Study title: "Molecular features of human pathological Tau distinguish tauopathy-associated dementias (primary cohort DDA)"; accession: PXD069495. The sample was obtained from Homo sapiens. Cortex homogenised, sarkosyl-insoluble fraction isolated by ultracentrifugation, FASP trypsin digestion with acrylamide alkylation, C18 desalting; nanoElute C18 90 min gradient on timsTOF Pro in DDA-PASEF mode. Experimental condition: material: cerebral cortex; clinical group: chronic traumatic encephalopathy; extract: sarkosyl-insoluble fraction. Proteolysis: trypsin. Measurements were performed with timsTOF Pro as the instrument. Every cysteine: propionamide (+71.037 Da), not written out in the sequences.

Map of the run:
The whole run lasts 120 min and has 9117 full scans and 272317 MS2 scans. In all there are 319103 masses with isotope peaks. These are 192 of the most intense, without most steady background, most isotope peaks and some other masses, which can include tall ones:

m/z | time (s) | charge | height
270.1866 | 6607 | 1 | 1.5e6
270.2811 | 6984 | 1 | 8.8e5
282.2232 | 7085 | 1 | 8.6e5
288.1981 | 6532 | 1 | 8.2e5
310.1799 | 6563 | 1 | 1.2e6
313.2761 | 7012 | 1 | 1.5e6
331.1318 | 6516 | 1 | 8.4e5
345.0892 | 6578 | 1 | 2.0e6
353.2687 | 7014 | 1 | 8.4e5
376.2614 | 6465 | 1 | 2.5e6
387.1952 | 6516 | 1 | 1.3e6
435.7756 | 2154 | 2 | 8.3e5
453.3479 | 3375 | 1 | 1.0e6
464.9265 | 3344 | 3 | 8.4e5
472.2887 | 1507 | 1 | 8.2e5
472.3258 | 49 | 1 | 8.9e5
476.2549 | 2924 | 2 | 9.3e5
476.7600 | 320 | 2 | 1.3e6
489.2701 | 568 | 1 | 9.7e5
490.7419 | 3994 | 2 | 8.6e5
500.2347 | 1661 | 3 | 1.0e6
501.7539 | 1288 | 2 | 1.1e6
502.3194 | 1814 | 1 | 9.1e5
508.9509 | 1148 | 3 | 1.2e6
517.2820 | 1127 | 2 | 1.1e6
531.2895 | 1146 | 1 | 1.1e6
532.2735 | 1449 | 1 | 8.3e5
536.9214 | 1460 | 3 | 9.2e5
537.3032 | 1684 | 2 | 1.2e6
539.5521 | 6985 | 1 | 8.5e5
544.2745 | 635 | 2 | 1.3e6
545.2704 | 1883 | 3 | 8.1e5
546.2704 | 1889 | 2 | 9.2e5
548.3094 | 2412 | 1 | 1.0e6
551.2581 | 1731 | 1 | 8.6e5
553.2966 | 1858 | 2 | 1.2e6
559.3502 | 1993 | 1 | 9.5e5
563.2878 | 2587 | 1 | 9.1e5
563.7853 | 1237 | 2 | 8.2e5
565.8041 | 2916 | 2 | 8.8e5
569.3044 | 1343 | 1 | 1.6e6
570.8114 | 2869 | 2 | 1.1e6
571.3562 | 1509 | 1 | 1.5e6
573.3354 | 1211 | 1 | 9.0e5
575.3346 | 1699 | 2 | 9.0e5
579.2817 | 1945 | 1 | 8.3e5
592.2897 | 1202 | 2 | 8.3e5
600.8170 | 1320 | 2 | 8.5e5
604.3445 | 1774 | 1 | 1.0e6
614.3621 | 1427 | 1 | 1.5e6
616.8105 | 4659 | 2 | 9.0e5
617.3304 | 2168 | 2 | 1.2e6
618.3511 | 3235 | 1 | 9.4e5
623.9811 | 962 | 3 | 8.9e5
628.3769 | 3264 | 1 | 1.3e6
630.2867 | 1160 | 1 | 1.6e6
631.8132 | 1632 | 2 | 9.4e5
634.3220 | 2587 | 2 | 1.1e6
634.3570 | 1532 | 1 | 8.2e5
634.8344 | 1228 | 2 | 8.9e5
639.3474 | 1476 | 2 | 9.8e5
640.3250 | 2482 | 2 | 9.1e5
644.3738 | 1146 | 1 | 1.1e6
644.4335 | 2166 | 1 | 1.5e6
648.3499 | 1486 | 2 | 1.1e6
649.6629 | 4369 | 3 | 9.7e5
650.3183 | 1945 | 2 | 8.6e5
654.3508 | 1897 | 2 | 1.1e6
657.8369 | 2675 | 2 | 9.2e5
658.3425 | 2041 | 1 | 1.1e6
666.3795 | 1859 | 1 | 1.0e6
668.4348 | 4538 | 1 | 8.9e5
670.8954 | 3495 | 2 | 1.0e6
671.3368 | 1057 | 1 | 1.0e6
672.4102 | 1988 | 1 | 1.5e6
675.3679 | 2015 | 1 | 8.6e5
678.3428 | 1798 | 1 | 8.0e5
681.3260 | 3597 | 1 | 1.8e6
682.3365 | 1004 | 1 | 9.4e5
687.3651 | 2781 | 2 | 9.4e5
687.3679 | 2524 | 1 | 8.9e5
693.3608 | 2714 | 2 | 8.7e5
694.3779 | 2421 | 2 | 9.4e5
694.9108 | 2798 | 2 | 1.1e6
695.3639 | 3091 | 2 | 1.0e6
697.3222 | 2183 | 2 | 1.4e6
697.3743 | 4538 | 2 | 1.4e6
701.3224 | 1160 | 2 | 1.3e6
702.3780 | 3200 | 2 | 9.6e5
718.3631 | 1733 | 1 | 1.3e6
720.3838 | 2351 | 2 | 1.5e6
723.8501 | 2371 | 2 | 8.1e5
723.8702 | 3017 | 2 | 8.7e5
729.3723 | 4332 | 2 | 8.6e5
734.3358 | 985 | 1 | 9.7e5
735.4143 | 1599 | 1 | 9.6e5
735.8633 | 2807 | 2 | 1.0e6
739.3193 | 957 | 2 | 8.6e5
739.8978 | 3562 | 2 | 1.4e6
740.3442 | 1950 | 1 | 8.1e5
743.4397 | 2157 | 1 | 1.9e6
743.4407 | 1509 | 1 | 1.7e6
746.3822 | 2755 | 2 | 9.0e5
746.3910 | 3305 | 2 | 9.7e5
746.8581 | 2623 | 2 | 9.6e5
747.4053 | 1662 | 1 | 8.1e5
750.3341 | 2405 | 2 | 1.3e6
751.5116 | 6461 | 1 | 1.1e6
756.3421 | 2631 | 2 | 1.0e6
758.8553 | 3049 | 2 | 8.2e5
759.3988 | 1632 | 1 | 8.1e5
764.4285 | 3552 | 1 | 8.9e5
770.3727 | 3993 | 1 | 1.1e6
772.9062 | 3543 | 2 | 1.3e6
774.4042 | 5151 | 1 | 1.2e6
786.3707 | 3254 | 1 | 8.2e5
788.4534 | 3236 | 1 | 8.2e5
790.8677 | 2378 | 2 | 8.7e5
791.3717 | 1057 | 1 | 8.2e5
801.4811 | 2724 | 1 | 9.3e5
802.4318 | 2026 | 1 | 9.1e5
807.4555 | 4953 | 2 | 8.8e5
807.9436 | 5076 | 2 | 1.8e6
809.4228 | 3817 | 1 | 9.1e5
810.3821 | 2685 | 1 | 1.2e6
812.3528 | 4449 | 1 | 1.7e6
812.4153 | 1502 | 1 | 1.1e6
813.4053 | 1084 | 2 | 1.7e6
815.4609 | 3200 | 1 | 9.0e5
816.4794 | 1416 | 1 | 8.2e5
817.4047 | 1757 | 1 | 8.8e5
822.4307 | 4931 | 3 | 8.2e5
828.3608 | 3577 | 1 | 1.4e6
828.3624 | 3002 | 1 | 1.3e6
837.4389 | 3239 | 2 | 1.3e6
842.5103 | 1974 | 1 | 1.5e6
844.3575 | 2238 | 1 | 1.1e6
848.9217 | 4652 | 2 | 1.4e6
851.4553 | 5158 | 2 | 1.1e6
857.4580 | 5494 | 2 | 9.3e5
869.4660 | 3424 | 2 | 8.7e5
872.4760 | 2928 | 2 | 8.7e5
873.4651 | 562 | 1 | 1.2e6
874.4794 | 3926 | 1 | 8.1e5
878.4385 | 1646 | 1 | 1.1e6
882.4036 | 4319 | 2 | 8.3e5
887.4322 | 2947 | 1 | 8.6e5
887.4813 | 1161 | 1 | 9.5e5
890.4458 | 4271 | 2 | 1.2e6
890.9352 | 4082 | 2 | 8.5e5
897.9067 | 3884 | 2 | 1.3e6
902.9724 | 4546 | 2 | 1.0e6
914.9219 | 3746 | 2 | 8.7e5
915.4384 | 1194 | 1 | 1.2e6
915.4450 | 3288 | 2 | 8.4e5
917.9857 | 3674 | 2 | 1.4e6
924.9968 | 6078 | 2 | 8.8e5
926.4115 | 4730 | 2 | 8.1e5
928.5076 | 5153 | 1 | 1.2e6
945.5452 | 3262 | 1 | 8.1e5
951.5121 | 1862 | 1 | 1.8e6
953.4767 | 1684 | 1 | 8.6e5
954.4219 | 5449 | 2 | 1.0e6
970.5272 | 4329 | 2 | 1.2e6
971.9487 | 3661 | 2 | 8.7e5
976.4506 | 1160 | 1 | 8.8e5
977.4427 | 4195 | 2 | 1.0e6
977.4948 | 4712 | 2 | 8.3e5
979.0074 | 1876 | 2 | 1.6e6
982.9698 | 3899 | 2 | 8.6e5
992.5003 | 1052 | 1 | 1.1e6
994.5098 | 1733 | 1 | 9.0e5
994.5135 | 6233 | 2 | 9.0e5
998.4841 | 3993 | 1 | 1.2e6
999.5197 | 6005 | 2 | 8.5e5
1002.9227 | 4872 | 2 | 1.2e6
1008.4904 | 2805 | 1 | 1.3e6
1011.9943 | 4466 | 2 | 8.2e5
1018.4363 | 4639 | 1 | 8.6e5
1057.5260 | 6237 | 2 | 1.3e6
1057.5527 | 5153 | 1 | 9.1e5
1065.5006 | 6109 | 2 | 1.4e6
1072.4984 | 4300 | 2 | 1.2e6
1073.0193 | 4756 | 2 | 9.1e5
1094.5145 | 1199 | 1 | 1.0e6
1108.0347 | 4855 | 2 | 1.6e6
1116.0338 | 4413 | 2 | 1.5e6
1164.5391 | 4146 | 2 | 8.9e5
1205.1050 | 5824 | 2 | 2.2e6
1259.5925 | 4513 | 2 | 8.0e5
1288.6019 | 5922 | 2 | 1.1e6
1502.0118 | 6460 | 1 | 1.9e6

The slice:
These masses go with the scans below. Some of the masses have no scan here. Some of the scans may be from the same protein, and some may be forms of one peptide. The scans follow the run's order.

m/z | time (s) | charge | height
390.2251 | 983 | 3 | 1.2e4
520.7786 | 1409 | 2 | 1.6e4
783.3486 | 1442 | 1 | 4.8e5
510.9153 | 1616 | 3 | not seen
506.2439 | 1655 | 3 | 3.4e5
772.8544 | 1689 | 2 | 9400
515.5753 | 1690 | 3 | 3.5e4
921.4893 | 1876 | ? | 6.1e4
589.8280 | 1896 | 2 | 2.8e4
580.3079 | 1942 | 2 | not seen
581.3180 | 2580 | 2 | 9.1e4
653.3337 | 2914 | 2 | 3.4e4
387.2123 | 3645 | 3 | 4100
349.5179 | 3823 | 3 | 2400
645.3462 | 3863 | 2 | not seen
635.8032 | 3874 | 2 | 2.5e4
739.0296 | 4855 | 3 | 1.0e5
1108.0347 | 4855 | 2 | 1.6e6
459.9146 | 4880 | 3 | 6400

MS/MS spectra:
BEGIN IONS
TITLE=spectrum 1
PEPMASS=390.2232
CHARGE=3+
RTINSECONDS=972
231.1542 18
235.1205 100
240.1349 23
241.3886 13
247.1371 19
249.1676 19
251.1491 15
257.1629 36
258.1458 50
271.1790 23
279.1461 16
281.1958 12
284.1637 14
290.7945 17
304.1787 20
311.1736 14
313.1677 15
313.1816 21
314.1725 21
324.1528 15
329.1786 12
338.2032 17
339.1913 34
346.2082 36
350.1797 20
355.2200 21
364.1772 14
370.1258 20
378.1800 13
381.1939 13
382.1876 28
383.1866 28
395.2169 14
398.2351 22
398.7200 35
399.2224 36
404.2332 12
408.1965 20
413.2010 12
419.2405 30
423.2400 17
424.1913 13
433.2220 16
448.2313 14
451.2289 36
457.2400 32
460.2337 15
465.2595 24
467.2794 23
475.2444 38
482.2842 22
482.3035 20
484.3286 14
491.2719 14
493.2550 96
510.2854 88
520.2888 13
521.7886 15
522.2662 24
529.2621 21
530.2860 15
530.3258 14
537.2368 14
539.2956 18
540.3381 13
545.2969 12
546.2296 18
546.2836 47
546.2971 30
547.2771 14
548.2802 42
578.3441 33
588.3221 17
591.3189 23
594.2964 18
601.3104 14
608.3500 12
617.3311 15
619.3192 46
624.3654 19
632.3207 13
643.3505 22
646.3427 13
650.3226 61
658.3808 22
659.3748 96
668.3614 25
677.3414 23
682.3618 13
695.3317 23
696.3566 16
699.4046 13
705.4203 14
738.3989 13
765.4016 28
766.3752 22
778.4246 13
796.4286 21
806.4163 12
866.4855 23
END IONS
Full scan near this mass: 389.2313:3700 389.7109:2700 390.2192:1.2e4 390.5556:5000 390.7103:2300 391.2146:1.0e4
Candidate: KFPHLAEAQK
Posterior probability: 0.95
Peak assignments:
493.2550 → b4-NH3
659.3748 → y6
510.2854 → b4
258.1458 → y2-NH3
546.2836 → y5
619.3192 → internal PHLAEA
548.2802 → internal PHLAE
475.2444 → y4
399.2224 → y7++ M+1
257.1629 → y2-H2O
346.2082 → y3
451.2289 → internal HLAE
398.7200 → y7++
339.1913 → b6-NH3++
457.2400 → y4-H2O
419.2405 → internal PHLA
382.1876 → internal FPH
482.2842 → a4
314.1725 → internal LAE
529.2621 → y5-NH3
796.4286 → y7
778.4246 → y7-H2O
806.4163 → b7-NH3
329.1786 → y3-NH3

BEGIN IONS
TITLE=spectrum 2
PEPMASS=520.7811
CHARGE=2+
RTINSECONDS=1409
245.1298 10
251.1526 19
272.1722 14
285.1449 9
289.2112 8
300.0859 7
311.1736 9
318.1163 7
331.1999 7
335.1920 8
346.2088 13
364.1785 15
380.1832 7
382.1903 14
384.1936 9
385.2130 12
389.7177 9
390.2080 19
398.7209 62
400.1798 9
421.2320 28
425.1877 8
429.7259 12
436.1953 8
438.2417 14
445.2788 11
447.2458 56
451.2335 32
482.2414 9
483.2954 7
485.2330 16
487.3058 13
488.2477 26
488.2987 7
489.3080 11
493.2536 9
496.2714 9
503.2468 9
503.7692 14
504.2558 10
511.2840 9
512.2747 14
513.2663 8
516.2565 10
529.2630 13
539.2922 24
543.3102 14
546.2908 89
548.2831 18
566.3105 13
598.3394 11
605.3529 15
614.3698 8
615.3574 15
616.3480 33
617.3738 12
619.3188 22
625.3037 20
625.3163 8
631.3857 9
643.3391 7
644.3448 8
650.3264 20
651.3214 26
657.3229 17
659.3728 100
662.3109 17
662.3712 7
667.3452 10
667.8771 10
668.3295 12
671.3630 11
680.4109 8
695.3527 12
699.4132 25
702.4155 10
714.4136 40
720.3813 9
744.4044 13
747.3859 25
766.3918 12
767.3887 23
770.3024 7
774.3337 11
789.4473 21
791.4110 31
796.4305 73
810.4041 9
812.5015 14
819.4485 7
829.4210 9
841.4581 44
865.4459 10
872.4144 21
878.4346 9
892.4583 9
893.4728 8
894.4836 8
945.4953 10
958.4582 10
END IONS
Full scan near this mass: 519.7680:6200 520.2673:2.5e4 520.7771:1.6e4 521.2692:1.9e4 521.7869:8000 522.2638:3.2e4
Against scan 1, this peptide measures about 128.10 Da lighter. The peaks in common include that scan's y3, y5, y6, y7 and y7++. Moved by the same mass: that scan's b4 to 382.1903 (b3 here).
Candidate: FPHLAEAQK
Posterior probability: 0.99
Peak assignments:
659.3728 → y6
546.2908 → y5
796.4305 → y7
398.7209 → y7++
447.2458 → y8++
451.2335 → internal HLAE
619.3188 → internal PHLAEA
390.2080 → y7-NH3++
548.2831 → internal PHLAE
364.1785 → b3-H2O
438.2417 → y8-H2O++
512.2747 → prec-NH3++
382.1903 → b3
346.2088 → y3
529.2630 → y5-NH3
566.3105 → b5
766.3918 → b7
695.3527 → b6
245.1298 → b2
389.7177 → y7-H2O++

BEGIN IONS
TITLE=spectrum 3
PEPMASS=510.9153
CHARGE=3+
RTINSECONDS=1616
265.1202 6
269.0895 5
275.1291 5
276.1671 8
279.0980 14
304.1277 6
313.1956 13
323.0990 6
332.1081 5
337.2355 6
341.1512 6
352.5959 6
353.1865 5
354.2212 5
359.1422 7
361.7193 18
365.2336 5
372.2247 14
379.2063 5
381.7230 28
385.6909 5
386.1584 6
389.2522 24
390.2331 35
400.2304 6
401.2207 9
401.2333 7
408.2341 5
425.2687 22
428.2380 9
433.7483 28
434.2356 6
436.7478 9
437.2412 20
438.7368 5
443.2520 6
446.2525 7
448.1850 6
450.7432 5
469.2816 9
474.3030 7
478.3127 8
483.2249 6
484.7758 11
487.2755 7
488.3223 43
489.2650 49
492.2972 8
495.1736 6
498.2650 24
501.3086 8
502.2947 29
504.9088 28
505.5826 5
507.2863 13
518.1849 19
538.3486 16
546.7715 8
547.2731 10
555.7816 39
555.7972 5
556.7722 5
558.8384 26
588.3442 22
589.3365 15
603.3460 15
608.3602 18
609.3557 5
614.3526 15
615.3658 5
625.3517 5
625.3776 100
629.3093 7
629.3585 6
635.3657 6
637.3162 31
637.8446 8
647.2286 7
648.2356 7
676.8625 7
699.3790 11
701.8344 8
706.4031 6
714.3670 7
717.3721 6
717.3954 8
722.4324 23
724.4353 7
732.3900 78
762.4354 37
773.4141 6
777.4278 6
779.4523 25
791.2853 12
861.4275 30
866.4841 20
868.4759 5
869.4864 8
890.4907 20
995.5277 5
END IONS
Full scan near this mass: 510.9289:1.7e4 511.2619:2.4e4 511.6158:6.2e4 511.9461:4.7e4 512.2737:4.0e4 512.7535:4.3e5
Candidate: QEYDESGPSIVHR(+14.02)
Posterior probability: 0.85
Close rivals: other (0.15)
Peak assignments:
625.3776 → y5
489.2650 → y9-H2O++
555.7816 → y10++
762.4354 → y7-NH3
390.2331 → y7++
637.3162 → y11++
381.7230 → y7-NH3++
433.7483 → y8++
504.9088 → prec-H2O+++
779.4523 → y7
498.2650 → y9++
722.4324 → y6
425.2687 → y3
866.4841 → y8
518.1849 → b4-H2O
608.3602 → y5-NH3
361.7193 → y6++
538.3486 → y4
279.0980 → internal YD
313.1956 → y5++
791.2853 → b7-H2O
547.2731 → y10-NH3++
546.7715 → y10-H2O++
701.8344 → y12++
647.2286 → b5-H2O
495.1736 → internal YDES
995.5277 → y9
408.2341 → y3-NH3
332.1081 → internal DES

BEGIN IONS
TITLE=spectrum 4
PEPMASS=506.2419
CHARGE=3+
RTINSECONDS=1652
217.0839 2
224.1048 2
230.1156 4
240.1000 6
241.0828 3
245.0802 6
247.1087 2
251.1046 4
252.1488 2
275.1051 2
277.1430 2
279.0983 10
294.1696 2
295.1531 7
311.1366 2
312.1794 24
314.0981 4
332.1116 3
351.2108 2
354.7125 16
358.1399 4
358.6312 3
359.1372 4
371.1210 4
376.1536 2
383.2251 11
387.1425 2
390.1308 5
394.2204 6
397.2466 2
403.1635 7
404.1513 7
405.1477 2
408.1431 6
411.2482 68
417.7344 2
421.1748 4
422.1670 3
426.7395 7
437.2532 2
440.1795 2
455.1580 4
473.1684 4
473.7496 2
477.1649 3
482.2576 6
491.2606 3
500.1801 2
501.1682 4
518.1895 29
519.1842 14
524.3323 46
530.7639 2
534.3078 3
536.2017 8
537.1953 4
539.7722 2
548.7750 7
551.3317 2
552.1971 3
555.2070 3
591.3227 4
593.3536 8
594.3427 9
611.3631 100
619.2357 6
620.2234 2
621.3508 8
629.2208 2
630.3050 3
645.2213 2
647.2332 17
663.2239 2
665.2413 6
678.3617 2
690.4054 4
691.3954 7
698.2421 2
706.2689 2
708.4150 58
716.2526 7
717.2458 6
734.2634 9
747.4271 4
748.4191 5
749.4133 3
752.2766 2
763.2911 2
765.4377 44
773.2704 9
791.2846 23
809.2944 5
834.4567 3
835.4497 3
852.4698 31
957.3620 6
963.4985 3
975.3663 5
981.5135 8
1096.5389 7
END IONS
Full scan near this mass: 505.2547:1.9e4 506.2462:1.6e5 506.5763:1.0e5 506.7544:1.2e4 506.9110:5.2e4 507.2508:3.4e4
Relative to scan 3, the neutral mass is about 14.02 Da lighter. Moved by the same mass, divided by the ion's charge: scan 3's y3 to 411.2482, y4 to 524.3323, y5 to 611.3631, y6 to 708.4150, y6++ to 354.7125.
Candidate: QEYDESGPSIVHR
Posterior probability: 0.99
Peak assignments:
611.3631 → y5
411.2482 → y3
708.4150 → y6
524.3323 → y4
765.4377 → y7
852.4698 → y8
518.1895 → b4-H2O
312.1794 → y2
791.2846 → b7-H2O
647.2332 → b5-H2O
354.7125 → y6++
383.2251 → y7++
279.0983 → internal YD
594.3427 → y5-NH3
734.2634 → b6-H2O
536.2017 → b4
981.5135 → y9
593.3536 → y5-H2O
426.7395 → y8++
548.7750 → y10++
403.1635 → b3-H2O
295.1531 → y2-NH3
404.1513 → b3-NH3
1096.5389 → y10
691.3954 → y6-NH3
408.1431 → internal EYD
665.2413 → b5
482.2576 → y9-H2O++
394.2204 → y3-NH3
240.1000 → b2-H2O
390.1308 → internal EYD-H2O
975.3663 → b9-H2O
809.2944 → b7
748.4191 → y7-NH3
690.4054 → y6-H2O
314.0981 → internal DES-H2O
421.1748 → b3
747.4271 → y7-H2O
251.1046 → internal YD-CO
230.1156 → a2
834.4567 → y8-H2O
630.3050 → y11++
963.4985 → y9-H2O
241.0828 → b2-NH3
835.4497 → y8-NH3
534.3078 → internal PSIVH
491.2606 → y9++
332.1116 → internal DES
539.7722 → y10-H2O++
417.7344 → y8-H2O++
752.2766 → b6
217.0839 → internal ES
397.2466 → internal PSIV
437.2532 → internal SIVH
294.1696 → y2-H2O

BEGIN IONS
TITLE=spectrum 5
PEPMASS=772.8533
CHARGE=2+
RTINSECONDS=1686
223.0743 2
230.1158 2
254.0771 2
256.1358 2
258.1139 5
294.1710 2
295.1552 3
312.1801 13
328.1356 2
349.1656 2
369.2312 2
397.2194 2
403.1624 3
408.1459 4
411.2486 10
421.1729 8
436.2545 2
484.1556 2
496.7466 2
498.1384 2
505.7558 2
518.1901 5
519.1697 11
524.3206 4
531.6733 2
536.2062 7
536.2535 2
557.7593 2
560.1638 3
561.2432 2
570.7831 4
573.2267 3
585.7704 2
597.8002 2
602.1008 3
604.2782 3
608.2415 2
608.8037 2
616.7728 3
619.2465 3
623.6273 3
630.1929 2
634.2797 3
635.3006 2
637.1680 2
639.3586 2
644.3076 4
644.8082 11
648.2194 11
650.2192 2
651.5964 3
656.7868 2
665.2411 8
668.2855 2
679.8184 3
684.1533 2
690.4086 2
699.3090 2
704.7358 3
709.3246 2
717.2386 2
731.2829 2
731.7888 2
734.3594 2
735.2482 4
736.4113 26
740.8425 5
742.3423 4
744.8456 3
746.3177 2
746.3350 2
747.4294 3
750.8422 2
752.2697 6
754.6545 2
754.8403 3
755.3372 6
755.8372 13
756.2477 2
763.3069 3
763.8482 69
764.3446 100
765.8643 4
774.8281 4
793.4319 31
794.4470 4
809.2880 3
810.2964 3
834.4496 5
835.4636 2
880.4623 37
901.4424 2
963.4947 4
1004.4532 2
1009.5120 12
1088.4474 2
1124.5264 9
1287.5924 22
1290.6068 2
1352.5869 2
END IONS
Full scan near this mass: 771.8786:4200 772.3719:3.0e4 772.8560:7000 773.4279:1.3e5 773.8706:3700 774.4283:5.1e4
Against scan 4, this peptide measures about 27.99 Da heavier. Shared peaks include scan 4's b3, b4, b5, b6, b7, y2, y3 and y4. Shifted by that mass, divided by the ion's charge: scan 4's y5 to 639.3586, y6 to 736.4113, y7 to 793.4319, y7++ to 397.2194, y8 to 880.4623.
Candidate: QEYDESGPS(+27.99)IVHR
Posterior probability: 0.90
Peak assignments:
764.3446 → prec-NH3++
763.8482 → prec-H2O++
880.4623 → y8
793.4319 → y7
736.4113 → y6
1287.5924 → y11
312.1801 → y2
1009.5120 → y9
519.1697 → b4-NH3
648.2194 → b5-NH3
411.2486 → y3
1124.5264 → y10
665.2411 → b5
421.1729 → b3
536.2062 → b4
752.2697 → b6
518.1901 → b4-H2O
735.2482 → b6-NH3
644.3076 → y11++
524.3206 → y4
403.1624 → b3-H2O
295.1552 → y2-NH3
809.2880 → b7
639.3586 → y5
230.1158 → a2
496.7466 → y9-NH3++
397.2194 → y7++
1352.5869 → b12-H2O
635.3006 → y11-H2O++

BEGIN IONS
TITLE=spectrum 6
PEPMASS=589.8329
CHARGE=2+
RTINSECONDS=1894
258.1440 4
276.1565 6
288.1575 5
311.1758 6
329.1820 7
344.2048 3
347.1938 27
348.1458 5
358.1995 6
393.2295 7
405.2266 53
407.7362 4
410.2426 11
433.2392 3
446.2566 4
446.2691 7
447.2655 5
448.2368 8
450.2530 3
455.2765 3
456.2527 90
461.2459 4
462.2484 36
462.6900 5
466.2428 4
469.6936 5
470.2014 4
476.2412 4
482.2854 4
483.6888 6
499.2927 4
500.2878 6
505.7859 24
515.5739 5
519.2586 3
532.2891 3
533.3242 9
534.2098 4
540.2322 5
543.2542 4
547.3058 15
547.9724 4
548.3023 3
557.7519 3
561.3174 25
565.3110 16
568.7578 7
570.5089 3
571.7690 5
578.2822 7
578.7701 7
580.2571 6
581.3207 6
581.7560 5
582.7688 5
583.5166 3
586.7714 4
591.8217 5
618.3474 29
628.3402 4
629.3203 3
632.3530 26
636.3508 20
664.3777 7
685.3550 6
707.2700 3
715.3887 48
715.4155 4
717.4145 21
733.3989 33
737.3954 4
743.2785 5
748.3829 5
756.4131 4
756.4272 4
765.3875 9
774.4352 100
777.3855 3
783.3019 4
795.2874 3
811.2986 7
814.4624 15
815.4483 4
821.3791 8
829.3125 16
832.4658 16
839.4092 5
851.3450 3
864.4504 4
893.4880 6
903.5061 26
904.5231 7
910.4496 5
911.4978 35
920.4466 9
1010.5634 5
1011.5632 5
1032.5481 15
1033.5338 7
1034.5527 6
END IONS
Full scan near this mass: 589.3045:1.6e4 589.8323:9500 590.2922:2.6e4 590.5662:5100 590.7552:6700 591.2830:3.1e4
Candidate: KAEFVRTAEK
Posterior probability: 0.90
Peak assignments:
347.1938 → y3
903.5061 → b8
832.4658 → b7
814.4624 → b7-H2O
1032.5481 → b9
448.2368 → y4
1033.5338 → y9-NH3
329.1820 → b3
276.1565 → y2
311.1758 → b3-H2O
581.3207 → prec-NH3++
288.1575 → b5++
476.2412 → b4
258.1440 → y2-H2O
815.4483 → b7-NH3
407.7362 → b7-H2O++

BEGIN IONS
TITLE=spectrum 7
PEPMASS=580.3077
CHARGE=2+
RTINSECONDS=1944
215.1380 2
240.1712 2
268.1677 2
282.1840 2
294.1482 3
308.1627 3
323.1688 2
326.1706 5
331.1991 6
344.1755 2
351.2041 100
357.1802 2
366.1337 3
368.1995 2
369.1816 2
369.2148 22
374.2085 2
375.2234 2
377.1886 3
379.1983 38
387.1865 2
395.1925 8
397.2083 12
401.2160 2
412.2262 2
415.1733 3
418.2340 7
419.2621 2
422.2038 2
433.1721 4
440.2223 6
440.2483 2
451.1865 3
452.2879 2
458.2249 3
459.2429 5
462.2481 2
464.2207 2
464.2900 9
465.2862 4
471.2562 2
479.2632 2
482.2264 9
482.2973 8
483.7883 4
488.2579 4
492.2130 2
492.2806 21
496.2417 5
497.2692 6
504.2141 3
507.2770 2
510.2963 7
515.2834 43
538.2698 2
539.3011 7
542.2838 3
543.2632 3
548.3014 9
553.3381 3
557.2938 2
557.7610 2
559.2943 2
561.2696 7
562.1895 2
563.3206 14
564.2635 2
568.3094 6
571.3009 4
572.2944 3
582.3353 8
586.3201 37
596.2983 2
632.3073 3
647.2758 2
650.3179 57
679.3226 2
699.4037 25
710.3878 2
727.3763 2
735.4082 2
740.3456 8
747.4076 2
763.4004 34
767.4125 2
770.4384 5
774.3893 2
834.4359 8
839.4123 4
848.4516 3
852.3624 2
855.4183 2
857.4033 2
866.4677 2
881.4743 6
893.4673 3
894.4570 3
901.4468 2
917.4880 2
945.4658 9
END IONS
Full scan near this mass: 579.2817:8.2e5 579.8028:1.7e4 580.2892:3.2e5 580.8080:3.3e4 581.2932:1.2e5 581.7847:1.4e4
Candidate: EIT(-18.01)ALAPSTM(+15.99)K
Posterior probability: 0.80
Close rivals: E(-18.01)ITALAPSTM(+15.99)K (0.10)
Peak assignments (top candidate):
650.3179 → y6
515.2834 → y5-CH4SO
379.1983 → b4-H2O
586.3201 → y6-CH4SO
763.4004 → y7
699.4037 → y7-CH4SO
369.2148 → a4
492.2806 → b5-H2O
563.3206 → b6-H2O
397.2083 → b4
482.2264 → y4
395.1925 → y3
482.2973 → a5
834.4359 → y8
510.2963 → b5
561.2696 → y5-H2O
331.1991 → y3-CH4SO
326.1706 → b3
770.4384 → y8-CH4SO
459.2429 → y9++
433.1721 → internal PSTM(+15.99)
571.3009 → prec-H2O++
848.4516 → b9-H2O
308.1627 → b3-H2O
632.3073 → y6-H2O
377.1886 → y3-H2O
294.1482 → y2
507.2770 → y10-NH3++
268.1677 → internal IT(-18.01)A
866.4677 → b9
464.2207 → y4-H2O
215.1380 → a2
917.4880 → y9
747.4076 → b8-H2O

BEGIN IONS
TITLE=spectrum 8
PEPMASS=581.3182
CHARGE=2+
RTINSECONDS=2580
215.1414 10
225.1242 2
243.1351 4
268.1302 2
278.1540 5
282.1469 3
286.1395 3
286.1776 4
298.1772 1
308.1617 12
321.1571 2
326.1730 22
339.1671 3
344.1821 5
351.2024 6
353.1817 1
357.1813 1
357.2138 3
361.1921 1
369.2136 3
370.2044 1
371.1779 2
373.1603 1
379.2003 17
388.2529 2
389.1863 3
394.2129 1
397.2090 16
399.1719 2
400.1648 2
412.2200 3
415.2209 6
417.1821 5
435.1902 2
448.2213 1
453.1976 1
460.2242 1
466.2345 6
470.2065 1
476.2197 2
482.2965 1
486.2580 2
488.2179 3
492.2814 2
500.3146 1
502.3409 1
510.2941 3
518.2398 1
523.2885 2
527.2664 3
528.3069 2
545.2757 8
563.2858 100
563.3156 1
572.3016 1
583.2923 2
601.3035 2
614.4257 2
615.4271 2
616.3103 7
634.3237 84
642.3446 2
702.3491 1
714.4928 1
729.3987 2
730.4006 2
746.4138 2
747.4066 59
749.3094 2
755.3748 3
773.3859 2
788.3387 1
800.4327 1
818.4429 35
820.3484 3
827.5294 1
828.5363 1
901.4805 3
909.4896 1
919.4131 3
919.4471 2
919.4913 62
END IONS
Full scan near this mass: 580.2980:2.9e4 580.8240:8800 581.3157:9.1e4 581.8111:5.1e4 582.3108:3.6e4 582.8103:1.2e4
Candidate: EITALAPSTMK
Posterior probability: 0.99
Peak assignments:
563.2858 → y5
634.3237 → y6
919.4913 → y9
747.4066 → y7
818.4429 → y8
326.1730 → b3-H2O
379.2003 → y3
397.2090 → b4-H2O
215.1414 → a2
545.2757 → y5-H2O
616.3103 → y6-H2O
466.2345 → y4
415.2209 → b4
417.1821 → internal PSTM
344.1821 → b3
278.1540 → y2
286.1776 → internal ITA
243.1351 → b2
286.1395 → internal PST
510.2941 → b5-H2O
901.4805 → y9-H2O
357.2138 → internal TALA
369.2136 → internal LAPS
282.1469 → y5++
268.1302 → internal PST-H2O
528.3069 → b5
225.1242 → b2-H2O
729.3987 → y7-H2O
800.4327 → y8-H2O
361.1921 → y3-H2O
572.3016 → prec-H2O++
448.2213 → y4-H2O

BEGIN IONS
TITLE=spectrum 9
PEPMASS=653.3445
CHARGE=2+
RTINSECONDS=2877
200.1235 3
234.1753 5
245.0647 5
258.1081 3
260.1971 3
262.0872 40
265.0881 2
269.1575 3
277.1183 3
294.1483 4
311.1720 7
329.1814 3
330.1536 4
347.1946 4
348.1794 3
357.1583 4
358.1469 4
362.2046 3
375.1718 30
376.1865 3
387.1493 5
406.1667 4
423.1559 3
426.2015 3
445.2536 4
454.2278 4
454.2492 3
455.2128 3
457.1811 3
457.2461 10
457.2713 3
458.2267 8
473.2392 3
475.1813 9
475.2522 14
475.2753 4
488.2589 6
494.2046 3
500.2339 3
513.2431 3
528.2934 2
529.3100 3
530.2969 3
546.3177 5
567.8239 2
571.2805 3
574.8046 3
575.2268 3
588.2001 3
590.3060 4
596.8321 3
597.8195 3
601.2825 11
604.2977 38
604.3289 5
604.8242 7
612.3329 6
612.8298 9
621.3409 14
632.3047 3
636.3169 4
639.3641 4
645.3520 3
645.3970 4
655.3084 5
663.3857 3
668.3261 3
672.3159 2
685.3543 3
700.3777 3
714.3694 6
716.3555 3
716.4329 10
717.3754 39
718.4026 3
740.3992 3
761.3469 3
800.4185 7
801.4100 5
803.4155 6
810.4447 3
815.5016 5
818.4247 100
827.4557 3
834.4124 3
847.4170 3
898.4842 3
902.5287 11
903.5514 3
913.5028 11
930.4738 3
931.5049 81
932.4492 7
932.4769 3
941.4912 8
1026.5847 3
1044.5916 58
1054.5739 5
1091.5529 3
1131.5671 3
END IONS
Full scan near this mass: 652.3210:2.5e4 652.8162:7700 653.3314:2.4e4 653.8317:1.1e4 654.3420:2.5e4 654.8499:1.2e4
Candidate: NM(+15.99)LLTLEQEAK
Posterior probability: 0.99
Peak assignments:
818.4247 → y7
931.5049 → y8
1044.5916 → y9
262.0872 → b2
717.3754 → y6
604.2977 → y5
375.1718 → b3
621.3409 → prec-CH4SO++
475.2522 → y4
913.5028 → y8-H2O
457.2461 → y4-H2O
458.2267 → y4-NH3
941.4912 → b8-H2O
800.4185 → y7-H2O
311.1720 → b3-CH4SO
488.2589 → b4
387.1493 → internal EQE
801.4100 → y7-NH3
357.1583 → b3-H2O
358.1469 → b3-NH3
347.1946 → y3
258.1081 → internal EQ
500.2339 → internal LEQE
1026.5847 → y9-H2O
329.1814 → y3-H2O
685.3543 → b6-NH3
571.2805 → b5-H2O

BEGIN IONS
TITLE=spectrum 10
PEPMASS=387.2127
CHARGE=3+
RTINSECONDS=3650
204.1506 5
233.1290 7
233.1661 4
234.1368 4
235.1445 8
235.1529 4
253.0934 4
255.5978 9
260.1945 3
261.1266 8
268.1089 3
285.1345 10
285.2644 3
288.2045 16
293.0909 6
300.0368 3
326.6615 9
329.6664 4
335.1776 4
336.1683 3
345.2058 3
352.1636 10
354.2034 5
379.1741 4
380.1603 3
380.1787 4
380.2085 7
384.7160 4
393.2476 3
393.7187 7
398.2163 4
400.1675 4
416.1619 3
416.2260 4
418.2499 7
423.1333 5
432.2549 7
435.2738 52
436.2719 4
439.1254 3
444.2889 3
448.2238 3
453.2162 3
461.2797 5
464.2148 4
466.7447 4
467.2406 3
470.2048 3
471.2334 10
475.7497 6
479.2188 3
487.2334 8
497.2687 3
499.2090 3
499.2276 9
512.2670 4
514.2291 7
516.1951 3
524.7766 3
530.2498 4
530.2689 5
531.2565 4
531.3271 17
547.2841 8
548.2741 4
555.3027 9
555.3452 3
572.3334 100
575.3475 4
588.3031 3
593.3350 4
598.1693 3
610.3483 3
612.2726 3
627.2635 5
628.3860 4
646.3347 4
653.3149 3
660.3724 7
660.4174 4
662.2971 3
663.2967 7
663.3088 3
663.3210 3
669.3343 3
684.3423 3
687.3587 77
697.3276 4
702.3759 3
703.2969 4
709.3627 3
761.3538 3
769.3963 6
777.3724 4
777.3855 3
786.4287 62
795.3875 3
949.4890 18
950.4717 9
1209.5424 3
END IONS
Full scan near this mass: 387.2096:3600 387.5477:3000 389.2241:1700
Candidate: LPYVDHFLR
Posterior probability: 0.99
Peak assignments:
572.3334 → y4
687.3587 → y5
786.4287 → y6
435.2738 → y3
949.4890 → y7
288.2045 → y2
285.1345 → internal HF
352.1636 → internal VDH
555.3027 → y4-NH3
261.1266 → internal PY
418.2499 → y3-NH3
393.7187 → y6++
233.1290 → internal PY-CO
769.3963 → y6-NH3
253.0934 → internal DH
384.7160 → y6-H2O++
335.1776 → y5-H2O++
588.3031 → b5

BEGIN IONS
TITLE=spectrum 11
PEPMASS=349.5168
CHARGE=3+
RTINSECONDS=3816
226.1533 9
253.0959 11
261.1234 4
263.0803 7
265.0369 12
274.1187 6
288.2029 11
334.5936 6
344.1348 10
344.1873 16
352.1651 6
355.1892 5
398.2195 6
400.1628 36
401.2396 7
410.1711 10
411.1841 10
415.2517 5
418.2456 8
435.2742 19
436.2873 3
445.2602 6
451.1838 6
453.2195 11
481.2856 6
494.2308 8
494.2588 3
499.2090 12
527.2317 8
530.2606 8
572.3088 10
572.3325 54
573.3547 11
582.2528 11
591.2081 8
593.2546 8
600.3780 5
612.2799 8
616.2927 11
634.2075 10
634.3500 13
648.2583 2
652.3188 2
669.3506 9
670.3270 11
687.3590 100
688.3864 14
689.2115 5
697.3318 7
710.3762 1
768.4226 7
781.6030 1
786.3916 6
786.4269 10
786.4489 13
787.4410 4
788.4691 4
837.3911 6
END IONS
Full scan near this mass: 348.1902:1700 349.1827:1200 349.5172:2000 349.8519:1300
Against scan 10, this peptide measures about 113.09 Da lighter. Shared peaks include that scan's y2, y3, y4, y5 and y6.
Candidate: PYVDHFLR
Posterior probability: 0.98
Peak assignments:
687.3590 → y5
572.3325 → y4
400.1628 → internal DHF
435.2742 → y3
344.1873 → y5++
253.0959 → internal DH
288.2029 → y2
670.3270 → y5-NH3
786.4269 → y6
669.3506 → y5-H2O
612.2799 → b5
418.2456 → y3-NH3
768.4226 → y6-H2O
398.2195 → internal HFL
352.1651 → internal VDH
261.1234 → b2

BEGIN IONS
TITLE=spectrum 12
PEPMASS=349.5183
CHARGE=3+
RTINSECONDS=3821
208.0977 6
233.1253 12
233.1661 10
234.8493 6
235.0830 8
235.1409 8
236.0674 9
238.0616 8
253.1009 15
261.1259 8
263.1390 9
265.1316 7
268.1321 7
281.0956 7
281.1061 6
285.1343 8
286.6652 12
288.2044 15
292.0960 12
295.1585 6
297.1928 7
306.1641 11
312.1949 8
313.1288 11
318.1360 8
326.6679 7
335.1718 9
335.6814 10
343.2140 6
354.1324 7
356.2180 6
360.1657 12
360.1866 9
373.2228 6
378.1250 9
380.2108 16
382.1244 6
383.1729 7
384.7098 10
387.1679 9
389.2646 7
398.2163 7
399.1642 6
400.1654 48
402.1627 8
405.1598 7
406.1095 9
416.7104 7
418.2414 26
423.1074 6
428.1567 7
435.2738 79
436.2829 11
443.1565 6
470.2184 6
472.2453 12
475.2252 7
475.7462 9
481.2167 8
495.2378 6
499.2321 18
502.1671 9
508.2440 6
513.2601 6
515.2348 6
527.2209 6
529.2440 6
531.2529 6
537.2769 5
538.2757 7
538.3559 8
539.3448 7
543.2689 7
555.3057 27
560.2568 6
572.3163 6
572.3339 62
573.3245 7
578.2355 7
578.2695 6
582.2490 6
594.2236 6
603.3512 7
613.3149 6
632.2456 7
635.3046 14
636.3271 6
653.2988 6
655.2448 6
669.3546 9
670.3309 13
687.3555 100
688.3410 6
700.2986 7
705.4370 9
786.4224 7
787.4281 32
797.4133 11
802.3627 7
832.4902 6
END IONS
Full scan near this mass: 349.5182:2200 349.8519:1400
The same precursor as scan 11 and at about the same time. The peaks in common include scan 11's b2, y2, y3, y4, y5 and y6.
Candidate: PYVDHFLR
Posterior probability: 0.95
Peak assignments:
687.3555 → y5
435.2738 → y3
572.3339 → y4
400.1654 → internal DHF
555.3057 → y4-NH3
418.2414 → y3-NH3
499.2321 → internal VDHF
288.2044 → y2
670.3309 → y5-NH3
286.6652 → y4++
233.1253 → a2
384.7098 → y6-H2O++
669.3546 → y5-H2O
335.1718 → y5-H2O++
360.1866 → b3
261.1259 → b2
475.2252 → b4
786.4224 → y6

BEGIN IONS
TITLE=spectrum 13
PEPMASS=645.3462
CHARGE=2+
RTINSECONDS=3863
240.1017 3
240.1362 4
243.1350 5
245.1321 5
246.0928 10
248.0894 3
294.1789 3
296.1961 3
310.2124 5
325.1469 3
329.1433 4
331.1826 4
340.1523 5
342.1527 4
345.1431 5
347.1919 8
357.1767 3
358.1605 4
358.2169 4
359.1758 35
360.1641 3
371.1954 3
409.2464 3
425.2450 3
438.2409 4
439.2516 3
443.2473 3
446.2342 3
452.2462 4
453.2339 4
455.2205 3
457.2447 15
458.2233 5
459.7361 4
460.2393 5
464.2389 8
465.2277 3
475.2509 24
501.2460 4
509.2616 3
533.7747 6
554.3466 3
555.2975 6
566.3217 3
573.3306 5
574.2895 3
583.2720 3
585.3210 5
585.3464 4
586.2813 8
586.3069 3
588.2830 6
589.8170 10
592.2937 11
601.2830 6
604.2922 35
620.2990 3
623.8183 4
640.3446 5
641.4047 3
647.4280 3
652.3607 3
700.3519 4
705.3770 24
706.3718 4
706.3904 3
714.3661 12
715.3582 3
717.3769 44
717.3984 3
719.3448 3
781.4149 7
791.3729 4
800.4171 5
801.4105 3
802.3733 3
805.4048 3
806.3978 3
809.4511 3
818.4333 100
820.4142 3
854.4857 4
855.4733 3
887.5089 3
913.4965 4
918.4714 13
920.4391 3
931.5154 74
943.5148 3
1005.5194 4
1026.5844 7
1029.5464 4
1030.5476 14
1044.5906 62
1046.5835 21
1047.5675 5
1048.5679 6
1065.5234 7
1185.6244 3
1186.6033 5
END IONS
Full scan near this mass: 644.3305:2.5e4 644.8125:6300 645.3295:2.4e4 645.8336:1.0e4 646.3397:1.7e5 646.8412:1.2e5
Against scan 9, the neutral mass is about 16.00 Da lighter. The peaks in common include scan 9's y3, y4, y5, y6, y7, y8 and y9. Shifted by that mass: scan 9's b2 to 246.0928, b3 to 359.1758.
Candidate: NMLLTLEQEAK
Posterior probability: 0.99
Peak assignments:
818.4333 → y7
931.5154 → y8
1044.5906 → y9
717.3769 → y6
604.2922 → y5
359.1758 → b3
475.2509 → y4
457.2447 → y4-H2O
246.0928 → b2
586.2813 → y5-H2O
347.1919 → y3
1026.5844 → y9-H2O
555.2975 → b5-H2O
243.1350 → internal LE
245.1321 → internal ML
800.4171 → y7-H2O
458.2233 → y4-NH3
700.3519 → y6-NH3
913.4965 → y8-H2O
329.1433 → internal QEA
358.2169 → internal MLL
331.1826 → a3
342.1527 → b3-NH3
371.1954 → internal LEQ
801.4105 → y7-NH3

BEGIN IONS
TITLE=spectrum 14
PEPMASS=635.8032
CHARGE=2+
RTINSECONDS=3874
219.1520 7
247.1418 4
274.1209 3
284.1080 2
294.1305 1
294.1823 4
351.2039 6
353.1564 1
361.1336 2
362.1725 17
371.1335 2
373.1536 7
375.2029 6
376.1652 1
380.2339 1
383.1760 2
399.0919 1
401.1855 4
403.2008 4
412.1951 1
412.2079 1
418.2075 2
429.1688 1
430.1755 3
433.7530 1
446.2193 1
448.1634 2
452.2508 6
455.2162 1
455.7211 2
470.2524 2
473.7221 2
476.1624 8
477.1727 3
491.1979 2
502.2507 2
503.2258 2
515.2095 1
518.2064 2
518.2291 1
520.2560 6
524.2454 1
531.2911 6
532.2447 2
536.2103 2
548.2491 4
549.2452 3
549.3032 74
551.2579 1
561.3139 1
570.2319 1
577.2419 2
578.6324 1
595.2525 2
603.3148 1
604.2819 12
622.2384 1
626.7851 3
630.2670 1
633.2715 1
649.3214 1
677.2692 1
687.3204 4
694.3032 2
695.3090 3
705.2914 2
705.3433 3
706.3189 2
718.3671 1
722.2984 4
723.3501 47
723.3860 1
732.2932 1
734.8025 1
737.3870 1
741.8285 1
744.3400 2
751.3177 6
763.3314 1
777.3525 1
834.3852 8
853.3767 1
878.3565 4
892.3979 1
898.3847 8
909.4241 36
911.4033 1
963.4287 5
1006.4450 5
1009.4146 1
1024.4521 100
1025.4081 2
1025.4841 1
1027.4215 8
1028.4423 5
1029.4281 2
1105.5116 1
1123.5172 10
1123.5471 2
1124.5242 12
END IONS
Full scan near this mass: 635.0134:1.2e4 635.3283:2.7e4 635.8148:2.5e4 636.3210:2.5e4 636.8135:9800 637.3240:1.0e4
Candidate: VFDCLKDGM(+15.99)R
Posterior probability: 0.75
Close rivals: other (0.25)
Peak assignments:
1024.4521 → y8
909.4241 → y7
362.1725 → b3
604.2819 → y5-H2O
219.1520 → a2
1006.4450 → y8-H2O
247.1418 → b2
626.7851 → prec-H2O++
477.1727 → y4-NH3
536.2103 → b4
518.2064 → b4-H2O
718.3671 → y6-NH3
892.3979 → y7-NH3
455.2162 → y7++
446.2193 → y7-H2O++

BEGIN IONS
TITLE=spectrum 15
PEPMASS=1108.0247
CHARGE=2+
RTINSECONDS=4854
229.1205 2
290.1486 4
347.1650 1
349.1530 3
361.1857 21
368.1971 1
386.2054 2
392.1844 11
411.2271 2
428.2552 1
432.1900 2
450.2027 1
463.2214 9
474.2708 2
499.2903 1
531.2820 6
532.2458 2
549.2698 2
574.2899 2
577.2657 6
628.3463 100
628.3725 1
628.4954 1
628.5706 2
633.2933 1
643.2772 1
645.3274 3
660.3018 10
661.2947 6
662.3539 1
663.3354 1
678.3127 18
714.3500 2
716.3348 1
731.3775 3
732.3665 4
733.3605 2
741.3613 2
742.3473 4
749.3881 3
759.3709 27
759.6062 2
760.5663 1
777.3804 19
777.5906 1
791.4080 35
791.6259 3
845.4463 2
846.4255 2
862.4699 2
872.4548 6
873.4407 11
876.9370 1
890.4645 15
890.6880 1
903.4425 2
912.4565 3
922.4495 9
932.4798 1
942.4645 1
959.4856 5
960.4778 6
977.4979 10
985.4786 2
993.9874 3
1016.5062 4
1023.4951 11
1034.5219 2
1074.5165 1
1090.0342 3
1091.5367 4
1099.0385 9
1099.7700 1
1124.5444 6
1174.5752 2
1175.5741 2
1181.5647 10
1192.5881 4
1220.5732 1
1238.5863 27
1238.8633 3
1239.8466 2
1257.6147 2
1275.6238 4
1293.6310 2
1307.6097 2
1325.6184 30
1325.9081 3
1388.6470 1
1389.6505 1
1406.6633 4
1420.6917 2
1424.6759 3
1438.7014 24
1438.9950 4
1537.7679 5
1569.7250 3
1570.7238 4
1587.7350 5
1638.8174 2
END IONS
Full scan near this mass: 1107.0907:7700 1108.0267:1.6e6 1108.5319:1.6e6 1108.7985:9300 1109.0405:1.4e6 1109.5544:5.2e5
Candidate: DLYANTVLSGGTTMYPGIADR
Posterior probability: 0.90
Peak assignments:
628.3463 → y6
791.4080 → y7
1325.6184 → y13
1238.5863 → y12
759.3709 → b7-H2O
1438.7014 → y14
361.1857 → y3
777.3804 → b7
678.3127 → b6
890.4645 → b8
392.1844 → b3
873.4407 → b8-NH3
1023.4951 → y9
1181.5647 → y11
660.3018 → b6-H2O
977.4979 → b9
1099.0385 → prec-H2O++
922.4495 → y8
463.2214 → b4
960.4778 → b9-NH3
872.4548 → b8-H2O
577.2657 → b5
1124.5444 → y10
1587.7350 → b15
959.4856 → b9-H2O
1537.7679 → y15
290.1486 → y2
1091.5367 → b11
1406.6633 → b14-H2O
1016.5062 → b10-H2O
1570.7238 → b15-NH3
1192.5881 → b12
1275.6238 → b13-H2O
749.3881 → a7
1424.6759 → b14
912.4565 → y18++
993.9874 → y19++
349.1530 → internal YAN
1569.7250 → b15-H2O
1034.5219 → b10
1638.8174 → y16
549.2698 → a5
1293.6310 → b13
1307.6097 → y13-H2O
1420.6917 → y14-H2O
903.4425 → y18-H2O++
229.1205 → b2
1175.5741 → b12-NH3
862.4699 → a8
985.4786 → y19-NH3++
474.2708 → y4
1174.5752 → b12-H2O
386.2054 → internal ANTV
450.2027 → internal YANT
1074.5165 → b11-NH3
876.9370 → y17++
1220.5732 → y12-H2O
428.2552 → internal NTVL

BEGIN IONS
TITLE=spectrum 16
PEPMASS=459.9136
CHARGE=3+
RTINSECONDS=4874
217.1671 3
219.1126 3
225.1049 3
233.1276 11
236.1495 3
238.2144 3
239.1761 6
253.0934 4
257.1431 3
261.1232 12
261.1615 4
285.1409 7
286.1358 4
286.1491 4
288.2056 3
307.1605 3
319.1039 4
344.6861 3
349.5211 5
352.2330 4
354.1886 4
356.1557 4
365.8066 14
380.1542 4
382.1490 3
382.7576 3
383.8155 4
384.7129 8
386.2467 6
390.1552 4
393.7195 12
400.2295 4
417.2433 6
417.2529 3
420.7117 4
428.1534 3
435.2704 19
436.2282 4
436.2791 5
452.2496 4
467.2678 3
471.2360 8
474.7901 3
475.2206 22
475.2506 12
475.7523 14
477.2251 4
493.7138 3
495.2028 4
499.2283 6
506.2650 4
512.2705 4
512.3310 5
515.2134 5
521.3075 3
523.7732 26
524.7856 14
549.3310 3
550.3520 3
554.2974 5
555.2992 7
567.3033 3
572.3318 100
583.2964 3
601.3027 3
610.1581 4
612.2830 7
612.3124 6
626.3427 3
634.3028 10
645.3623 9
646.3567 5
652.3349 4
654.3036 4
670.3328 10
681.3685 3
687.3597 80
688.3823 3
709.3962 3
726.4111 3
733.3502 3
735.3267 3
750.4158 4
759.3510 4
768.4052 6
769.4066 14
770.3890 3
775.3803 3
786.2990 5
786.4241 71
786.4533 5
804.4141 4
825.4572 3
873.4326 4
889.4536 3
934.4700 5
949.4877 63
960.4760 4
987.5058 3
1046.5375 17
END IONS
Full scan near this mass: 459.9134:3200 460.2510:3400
Relative to scan 10, the neutral mass is about 218.10 Da heavier. Shared peaks include scan 10's y2, y3, y4, y5, y6, y6++ and y7.
Candidate: FALPYVDHFLR
Posterior probability: 0.99
Peak assignments:
572.3318 → y4
687.3597 → y5
786.4241 → y6
949.4877 → y7
523.7732 → y8++
475.2206 → internal PYVD
435.2704 → y3
1046.5375 → y8
475.7523 → y7++ M+1
769.4066 → y6-NH3
393.7195 → y6++
475.2506 → y7++
261.1232 → internal PY
233.1276 → internal PY-CO
670.3328 → y5-NH3
384.7129 → y6-H2O++
555.2992 → y4-NH3
499.2283 → internal VDHF
768.4052 → y6-H2O
349.5211 → y8+++
261.1615 → internal FL
253.0934 → internal DH
288.2056 → y2
219.1126 → b2

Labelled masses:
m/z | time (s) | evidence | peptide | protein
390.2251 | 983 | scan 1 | KFPHLAEAQK | MRPL47
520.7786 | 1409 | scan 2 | FPHLAEAQK | MRPL47
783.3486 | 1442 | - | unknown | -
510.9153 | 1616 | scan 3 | QEYDESGPSIVHR(+14.02) | ACTG1 (or a close relative)
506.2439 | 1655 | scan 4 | QEYDESGPSIVHR | ACTG1 (or a close relative)
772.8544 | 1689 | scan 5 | QEYDESGPS(+27.99)IVHR | ACTG1 (or a close relative)
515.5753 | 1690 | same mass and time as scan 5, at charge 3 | QEYDESGPS(+27.99)IVHR | ACTG1 (or a close relative)
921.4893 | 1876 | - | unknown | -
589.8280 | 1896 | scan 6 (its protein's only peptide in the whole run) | KAEFVRTAEK | CCDC112 (rests on one peptide)
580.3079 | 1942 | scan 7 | EIT(-18.01)ALAPSTM(+15.99)K (site uncertain) | ACTG1 (or a close relative)
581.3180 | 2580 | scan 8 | EITALAPSTMK | ACTG1 (or a close relative)
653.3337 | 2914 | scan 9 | NM(+15.99)LLTLEQEAK | MRPL47
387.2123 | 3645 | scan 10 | LPYVDHFLR | MRPL47
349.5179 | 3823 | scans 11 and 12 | PYVDHFLR | MRPL47
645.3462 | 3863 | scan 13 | NMLLTLEQEAK | MRPL47
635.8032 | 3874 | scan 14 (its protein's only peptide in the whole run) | VFDCLKDGM(+15.99)R (uncertain) | MED27, if the peptide is right (rests on one peptide)
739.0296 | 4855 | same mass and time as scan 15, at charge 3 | DLYANTVLSGGTTMYPGIADR | ACTG1 (or a close relative)
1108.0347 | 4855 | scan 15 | DLYANTVLSGGTTMYPGIADR | ACTG1 (or a close relative)
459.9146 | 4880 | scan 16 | FALPYVDHFLR | MRPL47

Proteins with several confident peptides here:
- Scans 1, 2, 9, 10, 11, 12, 13 and 16: 6 peptides of Large ribosomal subunit protein uL29m (MRPL47, Q9HD33). These scans cover residues 110-120, 200-210 and 237-246 of its 250 residues.
- Scans 3, 4, 5, 7, 8 and 15: 3 peptides of Actin, cytoplasmic 2 (ACTG1, P63261). These scans cover residues 292-312, 316-326 and 360-372 of its 375 residues. Each could also come from a close relative.